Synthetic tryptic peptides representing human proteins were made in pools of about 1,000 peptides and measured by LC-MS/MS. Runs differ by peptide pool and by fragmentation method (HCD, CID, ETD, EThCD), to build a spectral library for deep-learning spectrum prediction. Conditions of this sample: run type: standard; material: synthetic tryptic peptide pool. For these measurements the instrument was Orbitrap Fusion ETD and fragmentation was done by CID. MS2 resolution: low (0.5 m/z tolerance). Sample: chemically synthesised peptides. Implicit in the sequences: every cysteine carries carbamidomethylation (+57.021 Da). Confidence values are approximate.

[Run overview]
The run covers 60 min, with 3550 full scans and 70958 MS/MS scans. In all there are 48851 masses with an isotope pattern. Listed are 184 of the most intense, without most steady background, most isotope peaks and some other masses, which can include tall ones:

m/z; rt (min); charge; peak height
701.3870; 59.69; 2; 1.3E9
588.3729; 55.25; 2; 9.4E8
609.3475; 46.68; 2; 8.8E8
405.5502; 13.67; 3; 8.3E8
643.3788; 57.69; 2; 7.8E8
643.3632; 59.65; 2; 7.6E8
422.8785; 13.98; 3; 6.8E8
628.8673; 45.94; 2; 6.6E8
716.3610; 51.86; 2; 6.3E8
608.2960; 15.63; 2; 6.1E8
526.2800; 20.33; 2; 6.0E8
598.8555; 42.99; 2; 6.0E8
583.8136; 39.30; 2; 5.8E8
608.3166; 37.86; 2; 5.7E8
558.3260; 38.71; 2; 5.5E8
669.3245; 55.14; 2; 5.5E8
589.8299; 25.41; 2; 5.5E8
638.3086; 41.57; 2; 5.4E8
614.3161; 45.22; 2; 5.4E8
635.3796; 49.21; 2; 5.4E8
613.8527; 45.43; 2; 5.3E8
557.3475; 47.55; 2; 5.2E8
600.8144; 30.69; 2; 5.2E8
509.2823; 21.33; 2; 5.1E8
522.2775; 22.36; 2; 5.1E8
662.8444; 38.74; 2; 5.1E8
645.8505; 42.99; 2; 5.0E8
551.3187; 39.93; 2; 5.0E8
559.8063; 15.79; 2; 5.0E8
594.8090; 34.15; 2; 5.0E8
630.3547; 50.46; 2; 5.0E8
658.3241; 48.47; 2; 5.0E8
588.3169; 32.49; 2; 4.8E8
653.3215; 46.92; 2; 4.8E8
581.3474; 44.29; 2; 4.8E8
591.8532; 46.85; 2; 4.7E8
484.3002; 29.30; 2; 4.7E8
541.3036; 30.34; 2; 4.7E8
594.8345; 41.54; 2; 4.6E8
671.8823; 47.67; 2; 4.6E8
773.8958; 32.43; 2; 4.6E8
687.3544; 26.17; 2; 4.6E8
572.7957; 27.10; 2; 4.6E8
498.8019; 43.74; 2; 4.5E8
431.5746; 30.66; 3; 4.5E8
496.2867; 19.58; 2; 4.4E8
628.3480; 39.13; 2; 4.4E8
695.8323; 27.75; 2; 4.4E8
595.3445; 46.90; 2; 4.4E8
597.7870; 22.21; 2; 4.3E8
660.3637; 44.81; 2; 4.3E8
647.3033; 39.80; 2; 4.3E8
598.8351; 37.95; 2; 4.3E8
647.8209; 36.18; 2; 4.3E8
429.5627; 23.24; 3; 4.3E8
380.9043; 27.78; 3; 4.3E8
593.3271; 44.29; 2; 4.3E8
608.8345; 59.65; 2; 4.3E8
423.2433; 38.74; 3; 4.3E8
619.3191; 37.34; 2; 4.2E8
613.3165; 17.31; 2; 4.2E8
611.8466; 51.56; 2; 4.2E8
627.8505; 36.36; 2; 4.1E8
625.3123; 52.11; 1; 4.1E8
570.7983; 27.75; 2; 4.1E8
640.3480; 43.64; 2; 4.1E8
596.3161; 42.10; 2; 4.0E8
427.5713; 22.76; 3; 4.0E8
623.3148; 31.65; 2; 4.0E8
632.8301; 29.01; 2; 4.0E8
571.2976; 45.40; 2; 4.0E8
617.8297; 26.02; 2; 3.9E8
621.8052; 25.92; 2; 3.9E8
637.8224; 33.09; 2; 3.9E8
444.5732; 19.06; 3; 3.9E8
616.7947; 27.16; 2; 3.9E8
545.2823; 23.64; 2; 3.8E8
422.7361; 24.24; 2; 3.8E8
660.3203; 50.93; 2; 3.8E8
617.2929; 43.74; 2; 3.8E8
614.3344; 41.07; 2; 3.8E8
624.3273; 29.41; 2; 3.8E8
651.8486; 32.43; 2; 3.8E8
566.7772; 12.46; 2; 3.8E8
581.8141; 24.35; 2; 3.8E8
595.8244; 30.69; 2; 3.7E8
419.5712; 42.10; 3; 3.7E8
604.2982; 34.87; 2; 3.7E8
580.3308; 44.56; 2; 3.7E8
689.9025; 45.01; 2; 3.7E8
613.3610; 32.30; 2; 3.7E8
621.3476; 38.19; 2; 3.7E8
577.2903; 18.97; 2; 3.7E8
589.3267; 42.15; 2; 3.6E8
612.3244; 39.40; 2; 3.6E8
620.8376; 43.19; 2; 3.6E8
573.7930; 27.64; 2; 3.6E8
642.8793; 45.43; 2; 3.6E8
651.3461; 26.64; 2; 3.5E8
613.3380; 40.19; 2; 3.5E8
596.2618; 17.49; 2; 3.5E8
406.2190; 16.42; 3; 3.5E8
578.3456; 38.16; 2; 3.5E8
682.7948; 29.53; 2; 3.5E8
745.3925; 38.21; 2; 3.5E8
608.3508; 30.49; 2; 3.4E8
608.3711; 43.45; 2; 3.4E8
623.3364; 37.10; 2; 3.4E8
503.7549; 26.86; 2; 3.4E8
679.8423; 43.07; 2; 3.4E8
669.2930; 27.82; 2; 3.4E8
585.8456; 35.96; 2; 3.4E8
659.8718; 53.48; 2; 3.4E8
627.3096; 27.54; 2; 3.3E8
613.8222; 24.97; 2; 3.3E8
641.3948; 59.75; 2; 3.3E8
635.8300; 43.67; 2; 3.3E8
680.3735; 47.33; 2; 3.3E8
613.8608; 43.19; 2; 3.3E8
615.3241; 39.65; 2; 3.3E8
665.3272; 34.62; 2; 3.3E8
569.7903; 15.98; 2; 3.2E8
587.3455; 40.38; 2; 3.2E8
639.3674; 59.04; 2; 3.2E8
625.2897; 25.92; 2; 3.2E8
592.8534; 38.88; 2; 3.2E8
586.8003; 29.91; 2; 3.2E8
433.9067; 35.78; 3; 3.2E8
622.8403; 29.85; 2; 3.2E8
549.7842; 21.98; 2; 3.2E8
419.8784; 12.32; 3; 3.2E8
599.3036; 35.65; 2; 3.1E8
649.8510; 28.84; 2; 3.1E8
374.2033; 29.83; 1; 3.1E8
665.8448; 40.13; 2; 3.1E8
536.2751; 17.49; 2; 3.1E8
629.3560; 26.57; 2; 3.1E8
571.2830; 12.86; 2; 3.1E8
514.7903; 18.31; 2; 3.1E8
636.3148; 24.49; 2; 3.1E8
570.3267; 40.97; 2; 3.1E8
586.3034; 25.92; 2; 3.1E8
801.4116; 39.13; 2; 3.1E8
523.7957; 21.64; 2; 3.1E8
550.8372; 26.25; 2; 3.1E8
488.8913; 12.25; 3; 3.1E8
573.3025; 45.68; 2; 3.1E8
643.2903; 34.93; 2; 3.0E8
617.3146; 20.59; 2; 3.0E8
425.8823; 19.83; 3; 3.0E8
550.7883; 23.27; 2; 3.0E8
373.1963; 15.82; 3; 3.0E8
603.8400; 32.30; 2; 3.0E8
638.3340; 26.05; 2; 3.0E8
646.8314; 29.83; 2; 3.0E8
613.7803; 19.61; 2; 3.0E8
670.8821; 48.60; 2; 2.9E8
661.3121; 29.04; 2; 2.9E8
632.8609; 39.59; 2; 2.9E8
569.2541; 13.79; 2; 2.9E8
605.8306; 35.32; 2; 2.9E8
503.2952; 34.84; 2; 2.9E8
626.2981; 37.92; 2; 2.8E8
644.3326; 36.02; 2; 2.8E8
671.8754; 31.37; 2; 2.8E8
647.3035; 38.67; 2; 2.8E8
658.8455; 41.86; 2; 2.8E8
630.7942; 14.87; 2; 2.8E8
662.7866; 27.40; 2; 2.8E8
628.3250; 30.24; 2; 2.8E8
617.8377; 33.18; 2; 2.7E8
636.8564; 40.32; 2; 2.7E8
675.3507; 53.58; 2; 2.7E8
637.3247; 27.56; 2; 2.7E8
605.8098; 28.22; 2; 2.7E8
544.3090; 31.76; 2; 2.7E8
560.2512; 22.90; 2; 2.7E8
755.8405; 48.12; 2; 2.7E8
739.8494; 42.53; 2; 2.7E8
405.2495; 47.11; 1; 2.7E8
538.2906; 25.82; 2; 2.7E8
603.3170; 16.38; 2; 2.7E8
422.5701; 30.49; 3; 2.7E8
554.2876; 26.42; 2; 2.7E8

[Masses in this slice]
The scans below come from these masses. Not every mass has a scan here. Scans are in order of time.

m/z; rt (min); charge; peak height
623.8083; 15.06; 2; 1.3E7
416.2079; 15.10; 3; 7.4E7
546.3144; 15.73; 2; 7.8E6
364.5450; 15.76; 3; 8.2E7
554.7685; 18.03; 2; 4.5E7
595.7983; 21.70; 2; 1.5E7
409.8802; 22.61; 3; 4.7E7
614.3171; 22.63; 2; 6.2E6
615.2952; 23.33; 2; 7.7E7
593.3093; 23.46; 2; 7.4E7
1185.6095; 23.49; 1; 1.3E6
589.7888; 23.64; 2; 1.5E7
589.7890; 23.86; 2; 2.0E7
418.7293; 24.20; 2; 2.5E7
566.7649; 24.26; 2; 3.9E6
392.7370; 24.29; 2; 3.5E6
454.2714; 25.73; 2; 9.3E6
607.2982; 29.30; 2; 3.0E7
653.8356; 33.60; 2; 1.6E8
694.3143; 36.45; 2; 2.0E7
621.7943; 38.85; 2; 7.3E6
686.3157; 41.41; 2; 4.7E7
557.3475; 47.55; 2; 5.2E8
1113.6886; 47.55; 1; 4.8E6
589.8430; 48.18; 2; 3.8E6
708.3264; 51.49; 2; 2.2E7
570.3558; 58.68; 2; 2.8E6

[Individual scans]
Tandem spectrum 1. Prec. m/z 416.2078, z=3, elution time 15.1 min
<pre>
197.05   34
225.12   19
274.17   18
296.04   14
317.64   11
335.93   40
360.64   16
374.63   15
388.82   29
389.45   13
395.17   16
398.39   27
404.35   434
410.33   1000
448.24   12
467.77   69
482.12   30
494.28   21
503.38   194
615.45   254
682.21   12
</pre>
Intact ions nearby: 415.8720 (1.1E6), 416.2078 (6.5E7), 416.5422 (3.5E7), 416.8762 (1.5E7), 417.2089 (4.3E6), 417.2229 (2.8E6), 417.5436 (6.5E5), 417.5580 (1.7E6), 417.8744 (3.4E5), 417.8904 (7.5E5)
What each peak is: y9+++ at 335.93; y8++ at 467.77; y4 at 482.12; y9-H2O++ at 494.28; y9++ at 503.38
Interpretation: QIADHSLM(ox)TSK
Confidence: firm, 99%

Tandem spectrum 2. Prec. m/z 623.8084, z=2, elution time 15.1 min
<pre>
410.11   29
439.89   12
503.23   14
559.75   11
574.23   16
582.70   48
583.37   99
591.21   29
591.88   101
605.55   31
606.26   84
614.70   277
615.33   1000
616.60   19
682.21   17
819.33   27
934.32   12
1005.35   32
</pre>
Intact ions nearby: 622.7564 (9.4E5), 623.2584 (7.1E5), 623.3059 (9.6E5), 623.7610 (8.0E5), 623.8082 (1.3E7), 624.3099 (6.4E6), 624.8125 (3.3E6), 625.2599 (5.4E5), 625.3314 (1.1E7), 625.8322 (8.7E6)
What each peak is: prec-H2O++ at 614.70; y7 at 819.33; y9 at 1005.35
Interpretation: QIADHSLM(ox)TSK
Confidence: firm, 99%

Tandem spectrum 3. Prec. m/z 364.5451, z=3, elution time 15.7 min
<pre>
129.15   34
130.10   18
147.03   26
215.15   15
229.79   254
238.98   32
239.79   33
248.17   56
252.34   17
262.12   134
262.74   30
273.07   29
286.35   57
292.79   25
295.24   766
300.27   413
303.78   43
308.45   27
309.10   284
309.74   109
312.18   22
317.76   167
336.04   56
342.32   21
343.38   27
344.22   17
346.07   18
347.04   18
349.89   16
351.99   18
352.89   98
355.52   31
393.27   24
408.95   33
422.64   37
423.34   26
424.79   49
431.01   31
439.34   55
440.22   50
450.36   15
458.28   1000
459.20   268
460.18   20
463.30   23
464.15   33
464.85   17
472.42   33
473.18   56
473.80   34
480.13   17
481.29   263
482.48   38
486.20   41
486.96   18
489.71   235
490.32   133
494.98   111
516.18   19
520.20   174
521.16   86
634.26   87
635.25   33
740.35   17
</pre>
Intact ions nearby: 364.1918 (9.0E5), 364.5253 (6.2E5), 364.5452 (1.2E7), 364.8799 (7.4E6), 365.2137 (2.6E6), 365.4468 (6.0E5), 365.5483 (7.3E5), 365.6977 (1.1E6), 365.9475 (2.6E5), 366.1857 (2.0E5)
What each peak is: y1 at 147.03; y4++ at 229.79; y2 at 248.17; b6-NH3++ or b6-H2O++ at 309.10; b6++ at 317.76; y6++ at 342.32; y8++ at 439.34; y4 at 458.28; y4 isotope at 459.20; y9++ at 489.71; b6 at 634.26; b6 isotope at 635.25
Interpretation: LTHGPQPLTK
Confidence: firm, 99%

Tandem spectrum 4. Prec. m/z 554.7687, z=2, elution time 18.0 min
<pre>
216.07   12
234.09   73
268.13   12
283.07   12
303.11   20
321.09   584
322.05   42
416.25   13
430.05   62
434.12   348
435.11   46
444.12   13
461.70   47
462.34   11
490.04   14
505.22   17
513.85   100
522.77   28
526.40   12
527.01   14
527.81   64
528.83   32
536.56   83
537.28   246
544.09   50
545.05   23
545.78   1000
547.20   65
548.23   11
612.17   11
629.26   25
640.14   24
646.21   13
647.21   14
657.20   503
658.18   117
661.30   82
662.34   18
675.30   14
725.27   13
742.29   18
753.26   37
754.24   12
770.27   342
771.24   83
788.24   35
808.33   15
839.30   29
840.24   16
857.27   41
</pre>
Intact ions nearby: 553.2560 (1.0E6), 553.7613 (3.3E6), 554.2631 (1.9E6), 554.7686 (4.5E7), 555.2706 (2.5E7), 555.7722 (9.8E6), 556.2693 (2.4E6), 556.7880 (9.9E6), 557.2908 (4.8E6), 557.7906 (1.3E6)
What each peak is: y2 at 234.09; y3-H2O at 303.11; y3 at 321.09; b4-H2O at 430.05; y4 at 434.12; y4 isotope at 435.11; y8++ at 461.70; b5-H2O at 544.09; prec-H2O++ at 545.78; y5 at 547.20; y5 isotope at 548.23; b6-H2O at 657.20; y6 at 661.30; y6 isotope at 662.34; b7-H2O at 770.27; b7 at 788.24; b8-H2O at 857.27
Interpretation: EGNM(ox)NIISSK
Confidence: firm, 99%

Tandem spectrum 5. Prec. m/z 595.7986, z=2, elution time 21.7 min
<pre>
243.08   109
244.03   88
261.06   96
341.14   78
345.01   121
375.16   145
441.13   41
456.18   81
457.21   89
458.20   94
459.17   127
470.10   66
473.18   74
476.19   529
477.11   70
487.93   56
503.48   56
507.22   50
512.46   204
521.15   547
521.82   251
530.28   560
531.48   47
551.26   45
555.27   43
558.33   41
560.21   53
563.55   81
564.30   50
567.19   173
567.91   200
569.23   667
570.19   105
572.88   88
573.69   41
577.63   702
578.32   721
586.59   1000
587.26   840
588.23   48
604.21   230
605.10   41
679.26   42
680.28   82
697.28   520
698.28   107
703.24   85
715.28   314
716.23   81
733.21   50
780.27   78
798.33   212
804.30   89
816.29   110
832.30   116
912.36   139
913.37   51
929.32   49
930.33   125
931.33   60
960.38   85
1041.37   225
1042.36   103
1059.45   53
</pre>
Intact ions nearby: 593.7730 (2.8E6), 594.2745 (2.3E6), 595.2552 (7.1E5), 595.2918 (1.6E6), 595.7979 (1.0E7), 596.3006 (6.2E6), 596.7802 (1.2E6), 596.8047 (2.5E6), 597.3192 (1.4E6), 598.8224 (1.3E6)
What each peak is: y2-H2O at 243.08; y2 at 261.06; b3-H2O at 341.14; y3 at 375.16; y4-H2O at 458.20; y4-NH3 at 459.17; b4-H2O at 470.10; y4 at 476.19; y4 isotope at 477.11; b9++ at 530.28; b5-H2O at 569.23; prec-H2O++ at 586.59; y5 at 604.21; y5 isotope at 605.10; b6-H2O at 697.28; y6 at 703.24; b6 at 715.28; b6 isotope at 716.23; b7-H2O at 798.33; b7 at 816.29; y7 at 832.30; b8-H2O at 912.36; b8 at 930.33; b8 isotope at 931.33; y8 at 960.38; b9-H2O at 1041.37; b9 at 1059.45
Interpretation: ETKEVQTNEL
Confidence: firm, 99%

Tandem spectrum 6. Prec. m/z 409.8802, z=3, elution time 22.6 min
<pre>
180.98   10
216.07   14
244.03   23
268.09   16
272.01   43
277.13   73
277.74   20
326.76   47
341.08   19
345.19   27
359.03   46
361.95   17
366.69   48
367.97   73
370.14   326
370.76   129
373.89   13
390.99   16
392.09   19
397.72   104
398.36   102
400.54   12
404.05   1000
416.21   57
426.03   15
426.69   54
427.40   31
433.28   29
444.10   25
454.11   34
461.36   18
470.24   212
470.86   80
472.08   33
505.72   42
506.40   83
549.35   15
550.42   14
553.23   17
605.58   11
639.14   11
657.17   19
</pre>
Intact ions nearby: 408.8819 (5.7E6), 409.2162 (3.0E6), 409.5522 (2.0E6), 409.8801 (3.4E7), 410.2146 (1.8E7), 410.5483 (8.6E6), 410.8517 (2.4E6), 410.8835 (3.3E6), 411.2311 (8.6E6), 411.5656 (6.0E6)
What each peak is: b2-NH3 at 272.01; y5++ at 277.13; y6++ at 326.76; y3 at 345.19; b3-NH3 at 359.03; y7++ at 370.14; b7-H2O++ at 397.72; prec-H2O+++ at 404.05; y4 at 416.21; y8++ at 426.69; y9++ at 470.24
Interpretation: QCSLSVHAGIR
Confidence: firm, 99%

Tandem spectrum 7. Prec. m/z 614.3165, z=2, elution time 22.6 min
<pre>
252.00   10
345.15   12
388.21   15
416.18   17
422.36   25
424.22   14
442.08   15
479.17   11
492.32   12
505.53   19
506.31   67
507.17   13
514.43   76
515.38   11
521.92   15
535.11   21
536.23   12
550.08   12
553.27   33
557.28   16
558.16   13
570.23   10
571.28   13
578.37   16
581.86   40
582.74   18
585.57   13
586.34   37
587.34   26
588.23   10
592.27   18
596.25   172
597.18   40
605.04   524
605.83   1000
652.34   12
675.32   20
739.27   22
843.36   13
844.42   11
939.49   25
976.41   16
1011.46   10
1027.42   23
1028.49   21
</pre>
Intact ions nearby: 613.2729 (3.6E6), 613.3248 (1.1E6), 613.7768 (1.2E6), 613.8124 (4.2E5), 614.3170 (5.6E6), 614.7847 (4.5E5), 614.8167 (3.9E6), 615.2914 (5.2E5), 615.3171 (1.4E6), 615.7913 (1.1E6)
What each peak is: y5 at 553.27; prec-H2O++ at 605.04; b6 at 675.32; y7 at 739.27; y9 at 939.49
Interpretation: QCSLSVHAGIR
Confidence: firm, 99%

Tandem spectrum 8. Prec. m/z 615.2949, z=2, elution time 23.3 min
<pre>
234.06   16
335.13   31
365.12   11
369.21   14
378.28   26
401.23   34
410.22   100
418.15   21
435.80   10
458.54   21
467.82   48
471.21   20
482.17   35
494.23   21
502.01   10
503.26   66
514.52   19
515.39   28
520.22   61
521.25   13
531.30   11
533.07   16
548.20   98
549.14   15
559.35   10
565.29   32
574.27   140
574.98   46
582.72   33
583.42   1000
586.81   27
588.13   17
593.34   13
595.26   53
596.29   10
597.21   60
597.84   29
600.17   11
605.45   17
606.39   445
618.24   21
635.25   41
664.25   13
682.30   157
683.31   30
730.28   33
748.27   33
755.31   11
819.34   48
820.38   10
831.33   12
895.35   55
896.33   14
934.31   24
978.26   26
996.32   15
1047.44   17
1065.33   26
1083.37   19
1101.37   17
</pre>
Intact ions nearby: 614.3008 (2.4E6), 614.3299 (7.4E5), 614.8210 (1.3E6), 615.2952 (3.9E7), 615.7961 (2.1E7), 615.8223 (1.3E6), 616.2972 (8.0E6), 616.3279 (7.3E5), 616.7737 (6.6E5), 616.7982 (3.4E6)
Compared with scan 1, this peptide measures about 17.03 Da lighter. The peaks in common include scan 1's y4, y8++ and y9++.
What each peak is: y3 at 335.13; y7++ at 410.22; y8++ at 467.82; y4 at 482.17; y9-H2O++ at 494.23; y9++ at 503.26; a5 at 520.22; b5 at 548.20; b5 isotope at 549.14; y5 at 595.26; y5 isotope at 596.29; prec-H2O++ at 606.39; b6-NH3 at 618.24; b6 at 635.25; y6 at 682.30; y6 isotope at 683.31; b7-H2O at 730.28; b7 at 748.27; y7 at 819.34; y7 isotope at 820.38; b8 at 895.35; b8 isotope at 896.33; y8 at 934.31; b10-H2O at 1065.33
Interpretation: (pyro)-QIADHSLM(ox)TSK
Confidence: firm, 99%

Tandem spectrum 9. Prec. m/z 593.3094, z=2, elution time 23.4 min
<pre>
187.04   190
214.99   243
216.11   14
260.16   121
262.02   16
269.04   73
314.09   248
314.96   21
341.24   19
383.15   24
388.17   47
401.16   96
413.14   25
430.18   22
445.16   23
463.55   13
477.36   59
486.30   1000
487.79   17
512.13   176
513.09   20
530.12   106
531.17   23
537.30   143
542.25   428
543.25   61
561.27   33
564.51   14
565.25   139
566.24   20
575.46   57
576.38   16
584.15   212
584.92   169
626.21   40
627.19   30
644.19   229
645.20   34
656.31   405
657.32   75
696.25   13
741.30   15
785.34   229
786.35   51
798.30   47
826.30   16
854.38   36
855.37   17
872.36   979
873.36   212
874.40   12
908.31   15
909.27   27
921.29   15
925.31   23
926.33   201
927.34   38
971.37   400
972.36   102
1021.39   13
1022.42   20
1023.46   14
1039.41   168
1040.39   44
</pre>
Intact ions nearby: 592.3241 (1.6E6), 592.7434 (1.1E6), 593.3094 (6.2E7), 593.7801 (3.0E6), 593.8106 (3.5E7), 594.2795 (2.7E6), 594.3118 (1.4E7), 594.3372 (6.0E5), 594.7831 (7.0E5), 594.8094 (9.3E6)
What each peak is: a2 at 187.04; b2 at 214.99; y2 at 260.16; b3 at 314.09; b4-H2O at 383.15; y3 at 388.17; b4 at 401.16; y4 at 445.16; y9++ at 486.30; b5-H2O at 512.13; b5-H2O isotope at 513.09; b5 at 530.12; b5 isotope at 531.17; y5 at 542.25; y5 isotope at 543.25; prec-H2O++ at 584.15; b6-H2O at 626.21; b6 at 644.19; b6 isotope at 645.20; y6 at 656.31; y6 isotope at 657.32; b7 at 741.30; y7 at 785.34; y7 isotope at 786.35; b8 at 798.30; y8-H2O at 854.38; y8 at 872.36; y8 isotope at 873.36; b9-H2O at 908.31; b9-NH3 at 909.27; b9 at 926.33; b9 isotope at 927.34; y9 at 971.37; y9 isotope at 972.36; b10-H2O at 1021.39; b10 at 1039.41; b10 isotope at 1040.39
Interpretation: DVVSENPGQIK
Confidence: firm, 99%

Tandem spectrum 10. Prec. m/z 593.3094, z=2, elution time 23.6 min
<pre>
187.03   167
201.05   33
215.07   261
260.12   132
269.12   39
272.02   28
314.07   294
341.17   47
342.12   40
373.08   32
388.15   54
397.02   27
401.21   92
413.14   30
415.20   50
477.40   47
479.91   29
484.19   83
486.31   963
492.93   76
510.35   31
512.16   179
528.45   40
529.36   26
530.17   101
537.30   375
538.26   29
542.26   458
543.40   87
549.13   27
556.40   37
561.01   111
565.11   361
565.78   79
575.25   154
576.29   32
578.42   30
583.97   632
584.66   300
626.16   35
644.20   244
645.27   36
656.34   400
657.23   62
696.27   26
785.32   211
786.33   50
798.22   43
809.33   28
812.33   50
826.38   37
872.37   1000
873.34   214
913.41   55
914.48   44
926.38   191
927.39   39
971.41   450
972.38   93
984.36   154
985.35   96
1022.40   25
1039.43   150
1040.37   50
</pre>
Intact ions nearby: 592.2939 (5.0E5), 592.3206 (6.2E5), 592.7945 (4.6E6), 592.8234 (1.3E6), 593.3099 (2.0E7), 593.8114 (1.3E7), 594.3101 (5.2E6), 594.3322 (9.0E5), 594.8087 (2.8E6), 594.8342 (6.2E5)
The same precursor as scan 9 and at about the same time. Recurring here: that scan's y2, y3, y5, y6, y7, y8, y9 and y9++.
What each peak is: a2 at 187.03; b2 at 215.07; y2 at 260.12; b3 at 314.07; a4 at 373.08; y3 at 388.15; b4 at 401.21; y9++ at 486.31; b5-H2O at 512.16; b5 at 530.17; y5 at 542.26; y5 isotope at 543.40; prec-H2O++ at 583.97; b6-H2O at 626.16; b6 at 644.20; b6 isotope at 645.27; y6 at 656.34; y6 isotope at 657.23; y7 at 785.32; y7 isotope at 786.33; b8 at 798.22; y8 at 872.37; y8 isotope at 873.34; b9 at 926.38; b9 isotope at 927.39; y9 at 971.41; y9 isotope at 972.38; b10-NH3 at 1022.40; b10 at 1039.43; b10 isotope at 1040.37
Interpretation: DVVSENPGQIK
Confidence: firm, 99%

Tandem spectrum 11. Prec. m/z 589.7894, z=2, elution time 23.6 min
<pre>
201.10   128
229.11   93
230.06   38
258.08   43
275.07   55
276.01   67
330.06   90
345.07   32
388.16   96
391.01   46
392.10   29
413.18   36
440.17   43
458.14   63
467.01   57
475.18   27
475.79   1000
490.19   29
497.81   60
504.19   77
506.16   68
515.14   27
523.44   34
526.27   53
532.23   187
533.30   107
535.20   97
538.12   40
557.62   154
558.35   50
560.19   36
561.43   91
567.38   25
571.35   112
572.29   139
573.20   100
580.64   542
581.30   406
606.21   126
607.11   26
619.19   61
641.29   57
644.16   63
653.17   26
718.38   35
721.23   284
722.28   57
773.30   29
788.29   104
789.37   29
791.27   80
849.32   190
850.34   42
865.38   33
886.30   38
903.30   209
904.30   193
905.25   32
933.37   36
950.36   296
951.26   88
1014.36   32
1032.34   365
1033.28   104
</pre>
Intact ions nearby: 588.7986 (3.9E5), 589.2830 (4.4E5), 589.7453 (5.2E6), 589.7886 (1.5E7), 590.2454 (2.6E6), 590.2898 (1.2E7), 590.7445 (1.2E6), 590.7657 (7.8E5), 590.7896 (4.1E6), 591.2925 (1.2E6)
What each peak is: a2 at 201.10; b2 at 229.11; y2-NH3 at 258.08; y2 at 275.07; b3 at 330.06; y3 at 388.16; b4-H2O at 440.17; b4 at 458.14; y8++ at 475.79; y9++ at 532.23; y4 at 535.20; b5 at 573.20; prec-H2O++ at 580.64; y5 at 606.21; y5 isotope at 607.11; b6 at 644.16; y6 at 721.23; y6 isotope at 722.28; b7-H2O at 773.30; b7 at 791.27; y7 at 849.32; y7 isotope at 850.34; b8-H2O at 886.30; y8-NH3 at 933.37; y8 at 950.36; y8 isotope at 951.26; b9-H2O at 1014.36; b9 at 1032.34; b9 isotope at 1033.28
Interpretation: DITQDAM(ox)IQK
Confidence: firm, 99%

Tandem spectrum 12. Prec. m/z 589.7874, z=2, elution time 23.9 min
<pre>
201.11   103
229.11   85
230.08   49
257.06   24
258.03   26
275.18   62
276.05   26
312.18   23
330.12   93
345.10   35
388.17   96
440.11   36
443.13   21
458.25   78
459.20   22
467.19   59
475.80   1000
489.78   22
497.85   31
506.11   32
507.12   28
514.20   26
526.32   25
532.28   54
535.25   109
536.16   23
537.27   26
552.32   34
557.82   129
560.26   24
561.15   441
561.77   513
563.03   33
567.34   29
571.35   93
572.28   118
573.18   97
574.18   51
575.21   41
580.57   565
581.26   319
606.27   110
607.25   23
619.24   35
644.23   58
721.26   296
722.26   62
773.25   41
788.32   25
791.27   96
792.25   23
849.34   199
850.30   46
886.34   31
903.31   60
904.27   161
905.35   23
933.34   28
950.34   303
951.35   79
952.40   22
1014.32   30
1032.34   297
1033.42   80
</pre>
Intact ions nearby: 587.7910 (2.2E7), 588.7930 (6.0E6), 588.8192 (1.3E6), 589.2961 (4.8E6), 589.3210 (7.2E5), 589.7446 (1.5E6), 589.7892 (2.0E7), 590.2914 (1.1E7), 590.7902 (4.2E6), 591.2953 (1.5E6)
The same precursor as scan 11 and at about the same time. Shared peaks include that scan's y3, y4, y5, y6, y7, y8, y8++ and y9++.
What each peak is: a2 at 201.11; b2 at 229.11; y2-H2O at 257.06; y2-NH3 at 258.03; y2 at 275.18; b3-H2O at 312.18; b3 at 330.12; y3 at 388.17; b4-H2O at 440.11; b4 at 458.25; b4 isotope at 459.20; y8++ at 475.80; y9++ at 532.28; y4 at 535.25; y4 isotope at 536.16; prec-H2O++ at 580.57; y5 at 606.27; y5 isotope at 607.25; b6 at 644.23; y6 at 721.26; y6 isotope at 722.26; b7-H2O at 773.25; b7 at 791.27; b7 isotope at 792.25; y7 at 849.34; y7 isotope at 850.30; b8-H2O at 886.34; b8 at 904.27; b8 isotope at 905.35; y8-NH3 at 933.34; y8 at 950.34; y8 isotope at 951.35; b9-H2O at 1014.32; b9 at 1032.34; b9 isotope at 1033.42
Interpretation: DITQDAM(ox)IQK
Confidence: firm, 99%

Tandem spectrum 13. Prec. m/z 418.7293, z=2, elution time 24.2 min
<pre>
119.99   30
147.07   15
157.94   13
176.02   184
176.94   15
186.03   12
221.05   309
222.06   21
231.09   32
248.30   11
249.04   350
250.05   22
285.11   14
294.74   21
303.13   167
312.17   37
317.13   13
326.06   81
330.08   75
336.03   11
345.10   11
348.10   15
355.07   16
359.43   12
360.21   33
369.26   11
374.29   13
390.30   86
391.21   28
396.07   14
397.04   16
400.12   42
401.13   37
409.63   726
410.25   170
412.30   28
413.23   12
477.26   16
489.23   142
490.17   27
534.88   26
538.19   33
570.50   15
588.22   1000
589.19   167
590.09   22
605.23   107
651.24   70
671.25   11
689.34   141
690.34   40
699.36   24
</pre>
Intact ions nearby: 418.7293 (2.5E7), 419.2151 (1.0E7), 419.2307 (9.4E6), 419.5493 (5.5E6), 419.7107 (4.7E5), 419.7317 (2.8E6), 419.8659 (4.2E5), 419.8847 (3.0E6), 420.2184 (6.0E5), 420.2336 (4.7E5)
What each peak is: a2 at 221.05; b2-H2O at 231.09; b2 at 249.04; y5++ at 294.74; b3-H2O at 330.08; y3 at 360.21; prec-H2O++ at 409.63; y4 at 489.23; y4 isotope at 490.17; y5 at 588.22; y5 isotope at 589.19; y6 at 689.34; b6 at 690.34
Interpretation: FTVENVK
Confidence: firm, 98%

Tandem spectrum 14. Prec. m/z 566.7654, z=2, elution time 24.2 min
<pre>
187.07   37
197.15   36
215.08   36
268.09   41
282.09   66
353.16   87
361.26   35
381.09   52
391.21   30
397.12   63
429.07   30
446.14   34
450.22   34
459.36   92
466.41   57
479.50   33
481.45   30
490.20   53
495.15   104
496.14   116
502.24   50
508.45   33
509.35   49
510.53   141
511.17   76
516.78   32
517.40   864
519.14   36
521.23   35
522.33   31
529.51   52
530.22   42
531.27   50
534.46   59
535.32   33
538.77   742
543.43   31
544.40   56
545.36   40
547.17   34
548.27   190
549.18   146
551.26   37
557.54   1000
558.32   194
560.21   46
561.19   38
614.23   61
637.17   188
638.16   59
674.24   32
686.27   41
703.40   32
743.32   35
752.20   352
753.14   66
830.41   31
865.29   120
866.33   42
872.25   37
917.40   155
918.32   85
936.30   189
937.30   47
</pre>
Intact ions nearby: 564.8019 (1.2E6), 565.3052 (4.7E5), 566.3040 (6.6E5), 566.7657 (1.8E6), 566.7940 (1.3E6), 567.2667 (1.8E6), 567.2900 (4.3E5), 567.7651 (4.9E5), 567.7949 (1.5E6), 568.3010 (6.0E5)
What each peak is: b2 at 197.15; b3 at 268.09; a4 at 353.16; b4 at 381.09; y3 at 495.15; b5 at 496.14; y9++ at 517.40; y4-H2O at 548.27; prec-H2O++ at 557.54; y5 at 637.17; y6 at 752.20; y6 isotope at 753.14; y7 at 865.29; y7 isotope at 866.33; y8 at 936.30; y8 isotope at 937.30
Interpretation: VPALDAACCR
Confidence: firm, 99%

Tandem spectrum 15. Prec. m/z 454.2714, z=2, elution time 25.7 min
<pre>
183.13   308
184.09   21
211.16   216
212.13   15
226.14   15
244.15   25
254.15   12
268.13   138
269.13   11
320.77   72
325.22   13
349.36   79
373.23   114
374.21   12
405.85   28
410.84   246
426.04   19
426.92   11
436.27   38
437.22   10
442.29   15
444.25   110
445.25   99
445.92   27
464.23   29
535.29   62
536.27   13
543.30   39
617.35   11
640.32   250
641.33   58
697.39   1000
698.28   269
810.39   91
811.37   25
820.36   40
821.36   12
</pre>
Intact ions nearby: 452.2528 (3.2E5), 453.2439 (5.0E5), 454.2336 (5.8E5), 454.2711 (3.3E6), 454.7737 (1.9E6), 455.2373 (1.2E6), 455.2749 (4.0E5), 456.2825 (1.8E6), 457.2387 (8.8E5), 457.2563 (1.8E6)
What each peak is: a2 at 183.13; b2 at 211.16; b3 at 268.13; y6++ at 320.77; y7++ at 349.36; y3 at 373.23; y3 isotope at 374.21; y8++ at 405.85; a5 at 436.27; y4 at 444.25; b5 at 464.23; b6 at 535.29; b6 isotope at 536.27; y5 at 543.30; y6 at 640.32; y6 isotope at 641.33; y7 at 697.39; y7 isotope at 698.28; y8 at 810.39; y8 isotope at 811.37
Interpretation: PLGPVAPTR
Confidence: firm, 99%

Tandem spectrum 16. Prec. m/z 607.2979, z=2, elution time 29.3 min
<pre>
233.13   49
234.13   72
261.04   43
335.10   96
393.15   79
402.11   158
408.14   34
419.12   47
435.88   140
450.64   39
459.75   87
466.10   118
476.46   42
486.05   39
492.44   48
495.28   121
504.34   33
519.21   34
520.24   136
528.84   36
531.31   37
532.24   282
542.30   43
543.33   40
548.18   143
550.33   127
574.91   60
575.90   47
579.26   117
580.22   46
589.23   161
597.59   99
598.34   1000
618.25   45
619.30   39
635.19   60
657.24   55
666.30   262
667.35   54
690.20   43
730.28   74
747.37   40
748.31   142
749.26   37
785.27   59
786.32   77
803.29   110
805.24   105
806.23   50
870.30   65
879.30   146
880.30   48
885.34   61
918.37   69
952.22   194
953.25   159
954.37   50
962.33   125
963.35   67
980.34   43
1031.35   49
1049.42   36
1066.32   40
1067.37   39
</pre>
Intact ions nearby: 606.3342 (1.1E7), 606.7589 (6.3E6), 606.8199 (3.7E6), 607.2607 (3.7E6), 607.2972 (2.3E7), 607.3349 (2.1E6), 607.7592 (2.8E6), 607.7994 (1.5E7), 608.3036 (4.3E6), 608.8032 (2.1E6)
Against scan 8, this peptide measures about 15.99 Da lighter. Recurring here: that scan's b5, b6, b7 and y3. Shifted by that mass: scan 8's b8 to 879.30, y4 to 466.10, y5 to 579.26, y6 to 666.30, y7 to 803.29.
What each peak is: y2 at 234.13; y3 at 335.10; b4-H2O at 393.15; y7++ at 402.11; y8++ at 459.75; y4 at 466.10; y9++ at 495.28; b5 at 548.18; y5 at 579.26; y5 isotope at 580.22; prec-H2O++ at 598.34; b6-NH3 at 618.25; b6 at 635.19; y6 at 666.30; y6 isotope at 667.35; b7-H2O at 730.28; b7 at 748.31; b7 isotope at 749.26; y7-H2O at 785.27; y7-NH3 at 786.32; y7 at 803.29; b8 at 879.30; b8 isotope at 880.30; y8 at 918.37; b9-H2O at 962.33; b9 at 980.34; b10-H2O at 1049.42; b10 at 1067.37
Interpretation: (pyro)-QIADHSLMTSK
Confidence: firm, 99%

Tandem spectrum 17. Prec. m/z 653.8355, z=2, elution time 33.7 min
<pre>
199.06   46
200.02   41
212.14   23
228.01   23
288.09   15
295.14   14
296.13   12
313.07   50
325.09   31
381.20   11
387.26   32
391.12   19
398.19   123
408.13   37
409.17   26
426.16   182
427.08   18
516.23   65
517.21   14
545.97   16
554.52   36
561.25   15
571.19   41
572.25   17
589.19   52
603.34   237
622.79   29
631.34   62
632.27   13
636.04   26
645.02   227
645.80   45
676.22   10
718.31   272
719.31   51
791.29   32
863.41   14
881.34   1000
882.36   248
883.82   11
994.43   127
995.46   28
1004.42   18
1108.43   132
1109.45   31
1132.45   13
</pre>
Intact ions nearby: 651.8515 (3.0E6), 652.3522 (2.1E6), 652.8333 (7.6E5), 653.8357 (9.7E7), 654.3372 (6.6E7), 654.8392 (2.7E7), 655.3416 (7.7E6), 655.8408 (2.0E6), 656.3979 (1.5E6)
What each peak is: b2 at 199.06; y2 at 288.09; b3 at 313.07; y3 at 387.26; a4 at 398.19; b4-H2O at 408.13; b4 at 426.16; b4 isotope at 427.08; y4 at 516.23; y4 isotope at 517.21; b5-H2O at 571.19; b5 at 589.19; y10++ at 603.34; y5 at 631.34; y5 isotope at 632.27; prec-H2O++ at 645.02; b6 at 676.22; y6 at 718.31; y6 isotope at 719.31; b7 at 791.29; y7 at 881.34; y7 isotope at 882.36; y8 at 994.43; y8 isotope at 995.46; y9 at 1108.43; y9 isotope at 1109.45; b10 at 1132.45
Interpretation: TPNIYSDEVLR
Confidence: firm, 99%

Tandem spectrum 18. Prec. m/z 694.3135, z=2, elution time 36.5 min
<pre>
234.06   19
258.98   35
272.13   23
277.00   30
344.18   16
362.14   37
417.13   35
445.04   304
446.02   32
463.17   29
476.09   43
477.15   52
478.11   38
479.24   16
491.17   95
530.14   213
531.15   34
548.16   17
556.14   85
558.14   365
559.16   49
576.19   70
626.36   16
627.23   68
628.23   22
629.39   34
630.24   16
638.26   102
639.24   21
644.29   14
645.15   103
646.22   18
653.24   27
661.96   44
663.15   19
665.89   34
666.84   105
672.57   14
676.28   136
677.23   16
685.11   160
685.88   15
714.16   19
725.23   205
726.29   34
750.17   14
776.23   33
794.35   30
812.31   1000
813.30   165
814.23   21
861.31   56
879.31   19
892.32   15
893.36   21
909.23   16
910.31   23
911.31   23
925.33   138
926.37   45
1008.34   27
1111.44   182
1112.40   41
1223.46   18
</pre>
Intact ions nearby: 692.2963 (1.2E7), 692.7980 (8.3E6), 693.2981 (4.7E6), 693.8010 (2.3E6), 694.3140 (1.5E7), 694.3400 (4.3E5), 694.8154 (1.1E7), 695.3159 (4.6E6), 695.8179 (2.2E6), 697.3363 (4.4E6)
What each peak is: y2 at 234.06; b2-H2O at 258.98; b2 at 277.00; y3 at 362.14; b3-H2O at 445.04; b3-H2O isotope at 446.02; y4 at 491.17; y9++ at 556.14; b4-H2O at 558.14; b4 at 576.19; y5 at 638.26; y5 isotope at 639.24; b5-H2O at 645.15; prec-H2O++ at 685.11; y6 at 725.23; y6 isotope at 726.29; y7-H2O at 794.35; y7 at 812.31; y7 isotope at 813.30; b7-H2O at 879.31; y8 at 925.33; y8 isotope at 926.37; b8-H2O at 1008.34; y9 at 1111.44; y9 isotope at 1112.40; b10-H2O at 1223.46
Interpretation: EM(ox)WISSFEQSK
Confidence: firm, 99%

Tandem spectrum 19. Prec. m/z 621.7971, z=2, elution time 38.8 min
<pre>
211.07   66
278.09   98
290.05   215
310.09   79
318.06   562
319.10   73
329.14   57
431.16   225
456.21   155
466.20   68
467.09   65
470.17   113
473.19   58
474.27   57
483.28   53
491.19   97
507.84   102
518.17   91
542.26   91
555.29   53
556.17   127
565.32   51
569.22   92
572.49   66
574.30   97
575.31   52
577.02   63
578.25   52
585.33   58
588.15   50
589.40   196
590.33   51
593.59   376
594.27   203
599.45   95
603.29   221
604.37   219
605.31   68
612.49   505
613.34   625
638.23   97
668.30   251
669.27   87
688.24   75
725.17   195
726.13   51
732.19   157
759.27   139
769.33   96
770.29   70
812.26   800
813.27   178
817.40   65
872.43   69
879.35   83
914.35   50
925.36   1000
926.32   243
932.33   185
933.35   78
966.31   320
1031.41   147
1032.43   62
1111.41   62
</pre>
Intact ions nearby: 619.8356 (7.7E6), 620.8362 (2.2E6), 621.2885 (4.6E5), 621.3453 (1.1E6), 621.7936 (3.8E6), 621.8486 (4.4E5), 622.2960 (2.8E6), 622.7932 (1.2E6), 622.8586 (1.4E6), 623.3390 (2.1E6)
Compared with scan 18, this peptide measures about 145.03 Da lighter. Recurring here: scan 18's y4, y5, y6, y7, y8, y9 and y9++. Shifted by that mass: that scan's b4 to 431.16 (b3 here).
What each peak is: a2 at 290.05; b2 at 318.06; b3 at 431.16; y4-H2O at 473.19; y4 at 491.19; b4 at 518.17; y9++ at 556.17; b5-NH3 at 588.15; prec-H2O++ at 612.49; y5 at 638.23; y6 at 725.17; y6 isotope at 726.13; y7 at 812.26; y7 isotope at 813.27; y8 at 925.36; y8 isotope at 926.32; y9 at 1111.41
Interpretation: MWISSFEQSK
Confidence: firm, 99%

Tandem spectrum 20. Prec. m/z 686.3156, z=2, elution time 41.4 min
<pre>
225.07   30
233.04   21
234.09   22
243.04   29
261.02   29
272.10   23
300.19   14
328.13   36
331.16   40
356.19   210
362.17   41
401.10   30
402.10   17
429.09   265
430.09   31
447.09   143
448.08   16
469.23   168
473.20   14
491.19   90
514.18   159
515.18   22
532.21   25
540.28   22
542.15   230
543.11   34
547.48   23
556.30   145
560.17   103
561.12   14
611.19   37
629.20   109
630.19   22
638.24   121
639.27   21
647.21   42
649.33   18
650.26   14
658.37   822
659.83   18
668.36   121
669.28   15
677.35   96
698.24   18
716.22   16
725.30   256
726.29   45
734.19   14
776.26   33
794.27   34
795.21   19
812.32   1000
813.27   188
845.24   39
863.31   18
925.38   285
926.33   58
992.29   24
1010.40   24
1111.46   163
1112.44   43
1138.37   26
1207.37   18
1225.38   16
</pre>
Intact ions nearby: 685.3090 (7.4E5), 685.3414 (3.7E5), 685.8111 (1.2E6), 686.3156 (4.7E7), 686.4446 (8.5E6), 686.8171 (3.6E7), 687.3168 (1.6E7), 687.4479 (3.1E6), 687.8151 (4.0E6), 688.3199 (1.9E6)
Relative to scan 18, this peptide measures about 16.00 Da lighter. Recurring here: scan 18's y3, y4, y5, y6, y7, y8, y9 and y9++. Moved by the same mass: that scan's b2 to 261.02, b4 to 560.17.
What each peak is: a2 at 233.04; y2 at 234.09; b2-H2O at 243.04; b2 at 261.02; y3 at 362.17; b3-H2O at 429.09; b3 at 447.09; b3 isotope at 448.08; y4 at 491.19; a4 at 532.21; b4-H2O at 542.15; y9++ at 556.30; b4 at 560.17; b4 isotope at 561.12; b5-H2O at 629.20; b5-H2O isotope at 630.19; y5 at 638.24; y5 isotope at 639.27; b5 at 647.21; prec-H2O++ at 677.35; b6-H2O at 716.22; y6 at 725.30; y6 isotope at 726.29; y7-H2O at 794.27; y7 at 812.32; y7 isotope at 813.27; b7-H2O at 863.31; y8 at 925.38; y8 isotope at 926.33; b8-H2O at 992.29; b8 at 1010.40; y9 at 1111.46; y9 isotope at 1112.44; b9 at 1138.37
Interpretation: EMWISSFEQSK
Confidence: firm, 99%

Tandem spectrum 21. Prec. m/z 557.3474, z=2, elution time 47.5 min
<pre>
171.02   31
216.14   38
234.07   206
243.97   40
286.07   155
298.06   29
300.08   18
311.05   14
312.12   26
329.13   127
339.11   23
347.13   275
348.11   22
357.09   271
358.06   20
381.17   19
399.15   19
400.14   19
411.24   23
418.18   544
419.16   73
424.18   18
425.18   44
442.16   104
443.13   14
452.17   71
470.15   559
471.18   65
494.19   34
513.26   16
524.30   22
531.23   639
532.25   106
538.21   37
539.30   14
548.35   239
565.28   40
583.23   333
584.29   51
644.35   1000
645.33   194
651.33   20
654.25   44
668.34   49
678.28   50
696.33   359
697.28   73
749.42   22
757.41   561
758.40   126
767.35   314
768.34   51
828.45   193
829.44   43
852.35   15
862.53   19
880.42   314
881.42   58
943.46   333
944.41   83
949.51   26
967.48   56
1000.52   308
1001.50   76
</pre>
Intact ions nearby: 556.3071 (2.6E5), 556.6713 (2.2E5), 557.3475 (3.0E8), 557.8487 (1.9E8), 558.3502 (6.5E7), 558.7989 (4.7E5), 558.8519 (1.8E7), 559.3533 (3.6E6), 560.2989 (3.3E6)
What each peak is: b2 at 171.02; y2 at 234.07; b3 at 286.07; a4 or y3-H2O at 329.13; b4-H2O at 339.11; y3 at 347.13; b4 at 357.09; b4 isotope at 358.06; y4 at 418.18; y4 isotope at 419.16; a5 at 442.16; b5-H2O at 452.17; b5 at 470.15; b5 isotope at 471.18; y5-H2O at 513.26; y5 at 531.23; y5 isotope at 532.25; prec-H2O++ at 548.35; b6-H2O at 565.28; b6 at 583.23; b6 isotope at 584.29; y6 at 644.35; y6 isotope at 645.33; a7 at 668.34; b7-H2O at 678.28; b7 at 696.33; b7 isotope at 697.28; b8-H2O at 749.42; y7 at 757.41; y7 isotope at 758.40; b8 at 767.35; b8 isotope at 768.34; y8 at 828.45; y8 isotope at 829.44; b9 at 880.42; b9 isotope at 881.42; y9 at 943.46; y9 isotope at 944.41; b10-H2O at 949.51; b10 at 967.48; y10 at 1000.52; y10 isotope at 1001.50
Interpretation: IGDALLLAISK
Confidence: firm, 99%

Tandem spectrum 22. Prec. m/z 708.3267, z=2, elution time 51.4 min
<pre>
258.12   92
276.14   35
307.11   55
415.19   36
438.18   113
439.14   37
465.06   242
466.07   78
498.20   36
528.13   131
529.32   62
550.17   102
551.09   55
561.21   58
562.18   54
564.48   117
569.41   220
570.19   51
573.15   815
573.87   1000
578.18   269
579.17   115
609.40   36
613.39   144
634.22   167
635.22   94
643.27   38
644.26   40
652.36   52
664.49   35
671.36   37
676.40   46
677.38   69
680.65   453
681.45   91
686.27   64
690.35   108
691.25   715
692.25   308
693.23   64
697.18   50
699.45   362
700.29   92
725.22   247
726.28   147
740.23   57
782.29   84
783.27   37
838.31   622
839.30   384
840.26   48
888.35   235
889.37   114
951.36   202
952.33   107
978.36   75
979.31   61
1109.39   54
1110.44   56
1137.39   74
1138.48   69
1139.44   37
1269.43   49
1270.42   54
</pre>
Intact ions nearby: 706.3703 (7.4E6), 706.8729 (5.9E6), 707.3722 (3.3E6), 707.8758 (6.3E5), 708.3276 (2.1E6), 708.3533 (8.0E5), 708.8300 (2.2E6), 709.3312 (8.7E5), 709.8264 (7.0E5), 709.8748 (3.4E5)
What each peak is: y2 at 307.11; y3 at 438.18; y3 isotope at 439.14; b3 at 465.06; b3 isotope at 466.07; a4 at 550.17; y9++ at 569.41; b4 at 578.18; b4 isotope at 579.17; y5 at 634.22; y6 at 691.25; y6 isotope at 692.25; prec-H2O++ at 699.45; b5 at 725.22; b5 isotope at 726.28; b6 at 782.29; b6 isotope at 783.27; y7 at 838.31; y7 isotope at 839.30; y8 at 951.36; y8 isotope at 952.33; b8 at 978.36; b9 at 1109.39; b10 at 1269.43
Interpretation: YDWLFGPVMCK
Confidence: firm, 99%

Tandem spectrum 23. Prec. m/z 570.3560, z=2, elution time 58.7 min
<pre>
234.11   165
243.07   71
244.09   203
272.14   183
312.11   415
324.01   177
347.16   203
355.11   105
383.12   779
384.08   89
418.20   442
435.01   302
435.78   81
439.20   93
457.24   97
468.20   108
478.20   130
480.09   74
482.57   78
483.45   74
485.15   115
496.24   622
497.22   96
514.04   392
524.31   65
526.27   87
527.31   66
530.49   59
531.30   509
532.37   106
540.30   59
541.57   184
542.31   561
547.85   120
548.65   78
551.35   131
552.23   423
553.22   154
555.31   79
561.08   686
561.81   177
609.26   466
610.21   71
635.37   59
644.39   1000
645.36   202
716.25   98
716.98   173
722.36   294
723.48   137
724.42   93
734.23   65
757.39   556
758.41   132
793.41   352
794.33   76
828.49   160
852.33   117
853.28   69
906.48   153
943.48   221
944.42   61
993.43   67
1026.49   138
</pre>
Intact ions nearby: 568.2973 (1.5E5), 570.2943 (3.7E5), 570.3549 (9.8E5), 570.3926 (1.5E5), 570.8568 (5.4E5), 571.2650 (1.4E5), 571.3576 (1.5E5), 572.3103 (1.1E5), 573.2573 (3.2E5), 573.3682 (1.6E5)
Against scan 21, the neutral mass is about 26.02 Da heavier. The peaks in common include that scan's y2, y3, y4, y5, y6, y7, y8 and y9. Shifted by that mass: scan 21's b3 to 312.11, b4 to 383.12, b5 to 496.24, b6 to 609.26, b7 to 722.36.
What each peak is: y2 at 234.11; b3 at 312.11; y3 at 347.16; a4 at 355.11; b4 at 383.12; b4 isotope at 384.08; y4 at 418.20; a5 at 468.20; b5-H2O at 478.20; b5 at 496.24; b5 isotope at 497.22; y5 at 531.30; y5 isotope at 532.37; prec-H2O++ at 561.08; b6 at 609.26; b6 isotope at 610.21; y6 at 644.39; y6 isotope at 645.36; b7 at 722.36; b7 isotope at 723.48; y7 at 757.39; y7 isotope at 758.41; b8 at 793.41; b8 isotope at 794.33; y8 at 828.49; b9 at 906.48; y9 at 943.48; y9 isotope at 944.42; b10 at 993.43
Interpretation: (+26)-IGDALLLAISK
Confidence: fair, 80%

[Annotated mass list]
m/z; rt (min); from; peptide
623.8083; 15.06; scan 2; QIADHSLM(ox)TSK
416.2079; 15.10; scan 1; QIADHSLM(ox)TSK
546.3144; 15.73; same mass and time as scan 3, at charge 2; LTHGPQPLTK
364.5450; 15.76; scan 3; LTHGPQPLTK
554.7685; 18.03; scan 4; EGNM(ox)NIISSK
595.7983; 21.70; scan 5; ETKEVQTNEL
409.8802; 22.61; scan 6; QCSLSVHAGIR
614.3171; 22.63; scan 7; QCSLSVHAGIR
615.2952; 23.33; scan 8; (pyro)-QIADHSLM(ox)TSK
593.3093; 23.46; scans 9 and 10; DVVSENPGQIK
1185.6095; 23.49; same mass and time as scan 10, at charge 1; DVVSENPGQIK
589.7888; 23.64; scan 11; DITQDAM(ox)IQK
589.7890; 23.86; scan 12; DITQDAM(ox)IQK
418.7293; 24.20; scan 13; FTVENVK
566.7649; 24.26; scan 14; VPALDAACCR
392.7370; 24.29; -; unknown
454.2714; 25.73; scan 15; PLGPVAPTR
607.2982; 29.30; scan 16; (pyro)-QIADHSLMTSK
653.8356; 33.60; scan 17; TPNIYSDEVLR
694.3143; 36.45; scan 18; EM(ox)WISSFEQSK
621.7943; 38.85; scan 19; MWISSFEQSK
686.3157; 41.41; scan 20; EMWISSFEQSK
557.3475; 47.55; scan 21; IGDALLLAISK
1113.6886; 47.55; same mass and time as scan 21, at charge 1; IGDALLLAISK
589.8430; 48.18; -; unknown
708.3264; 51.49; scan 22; YDWLFGPVMCK
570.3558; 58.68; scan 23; (+26)-IGDALLLAISK (uncertain)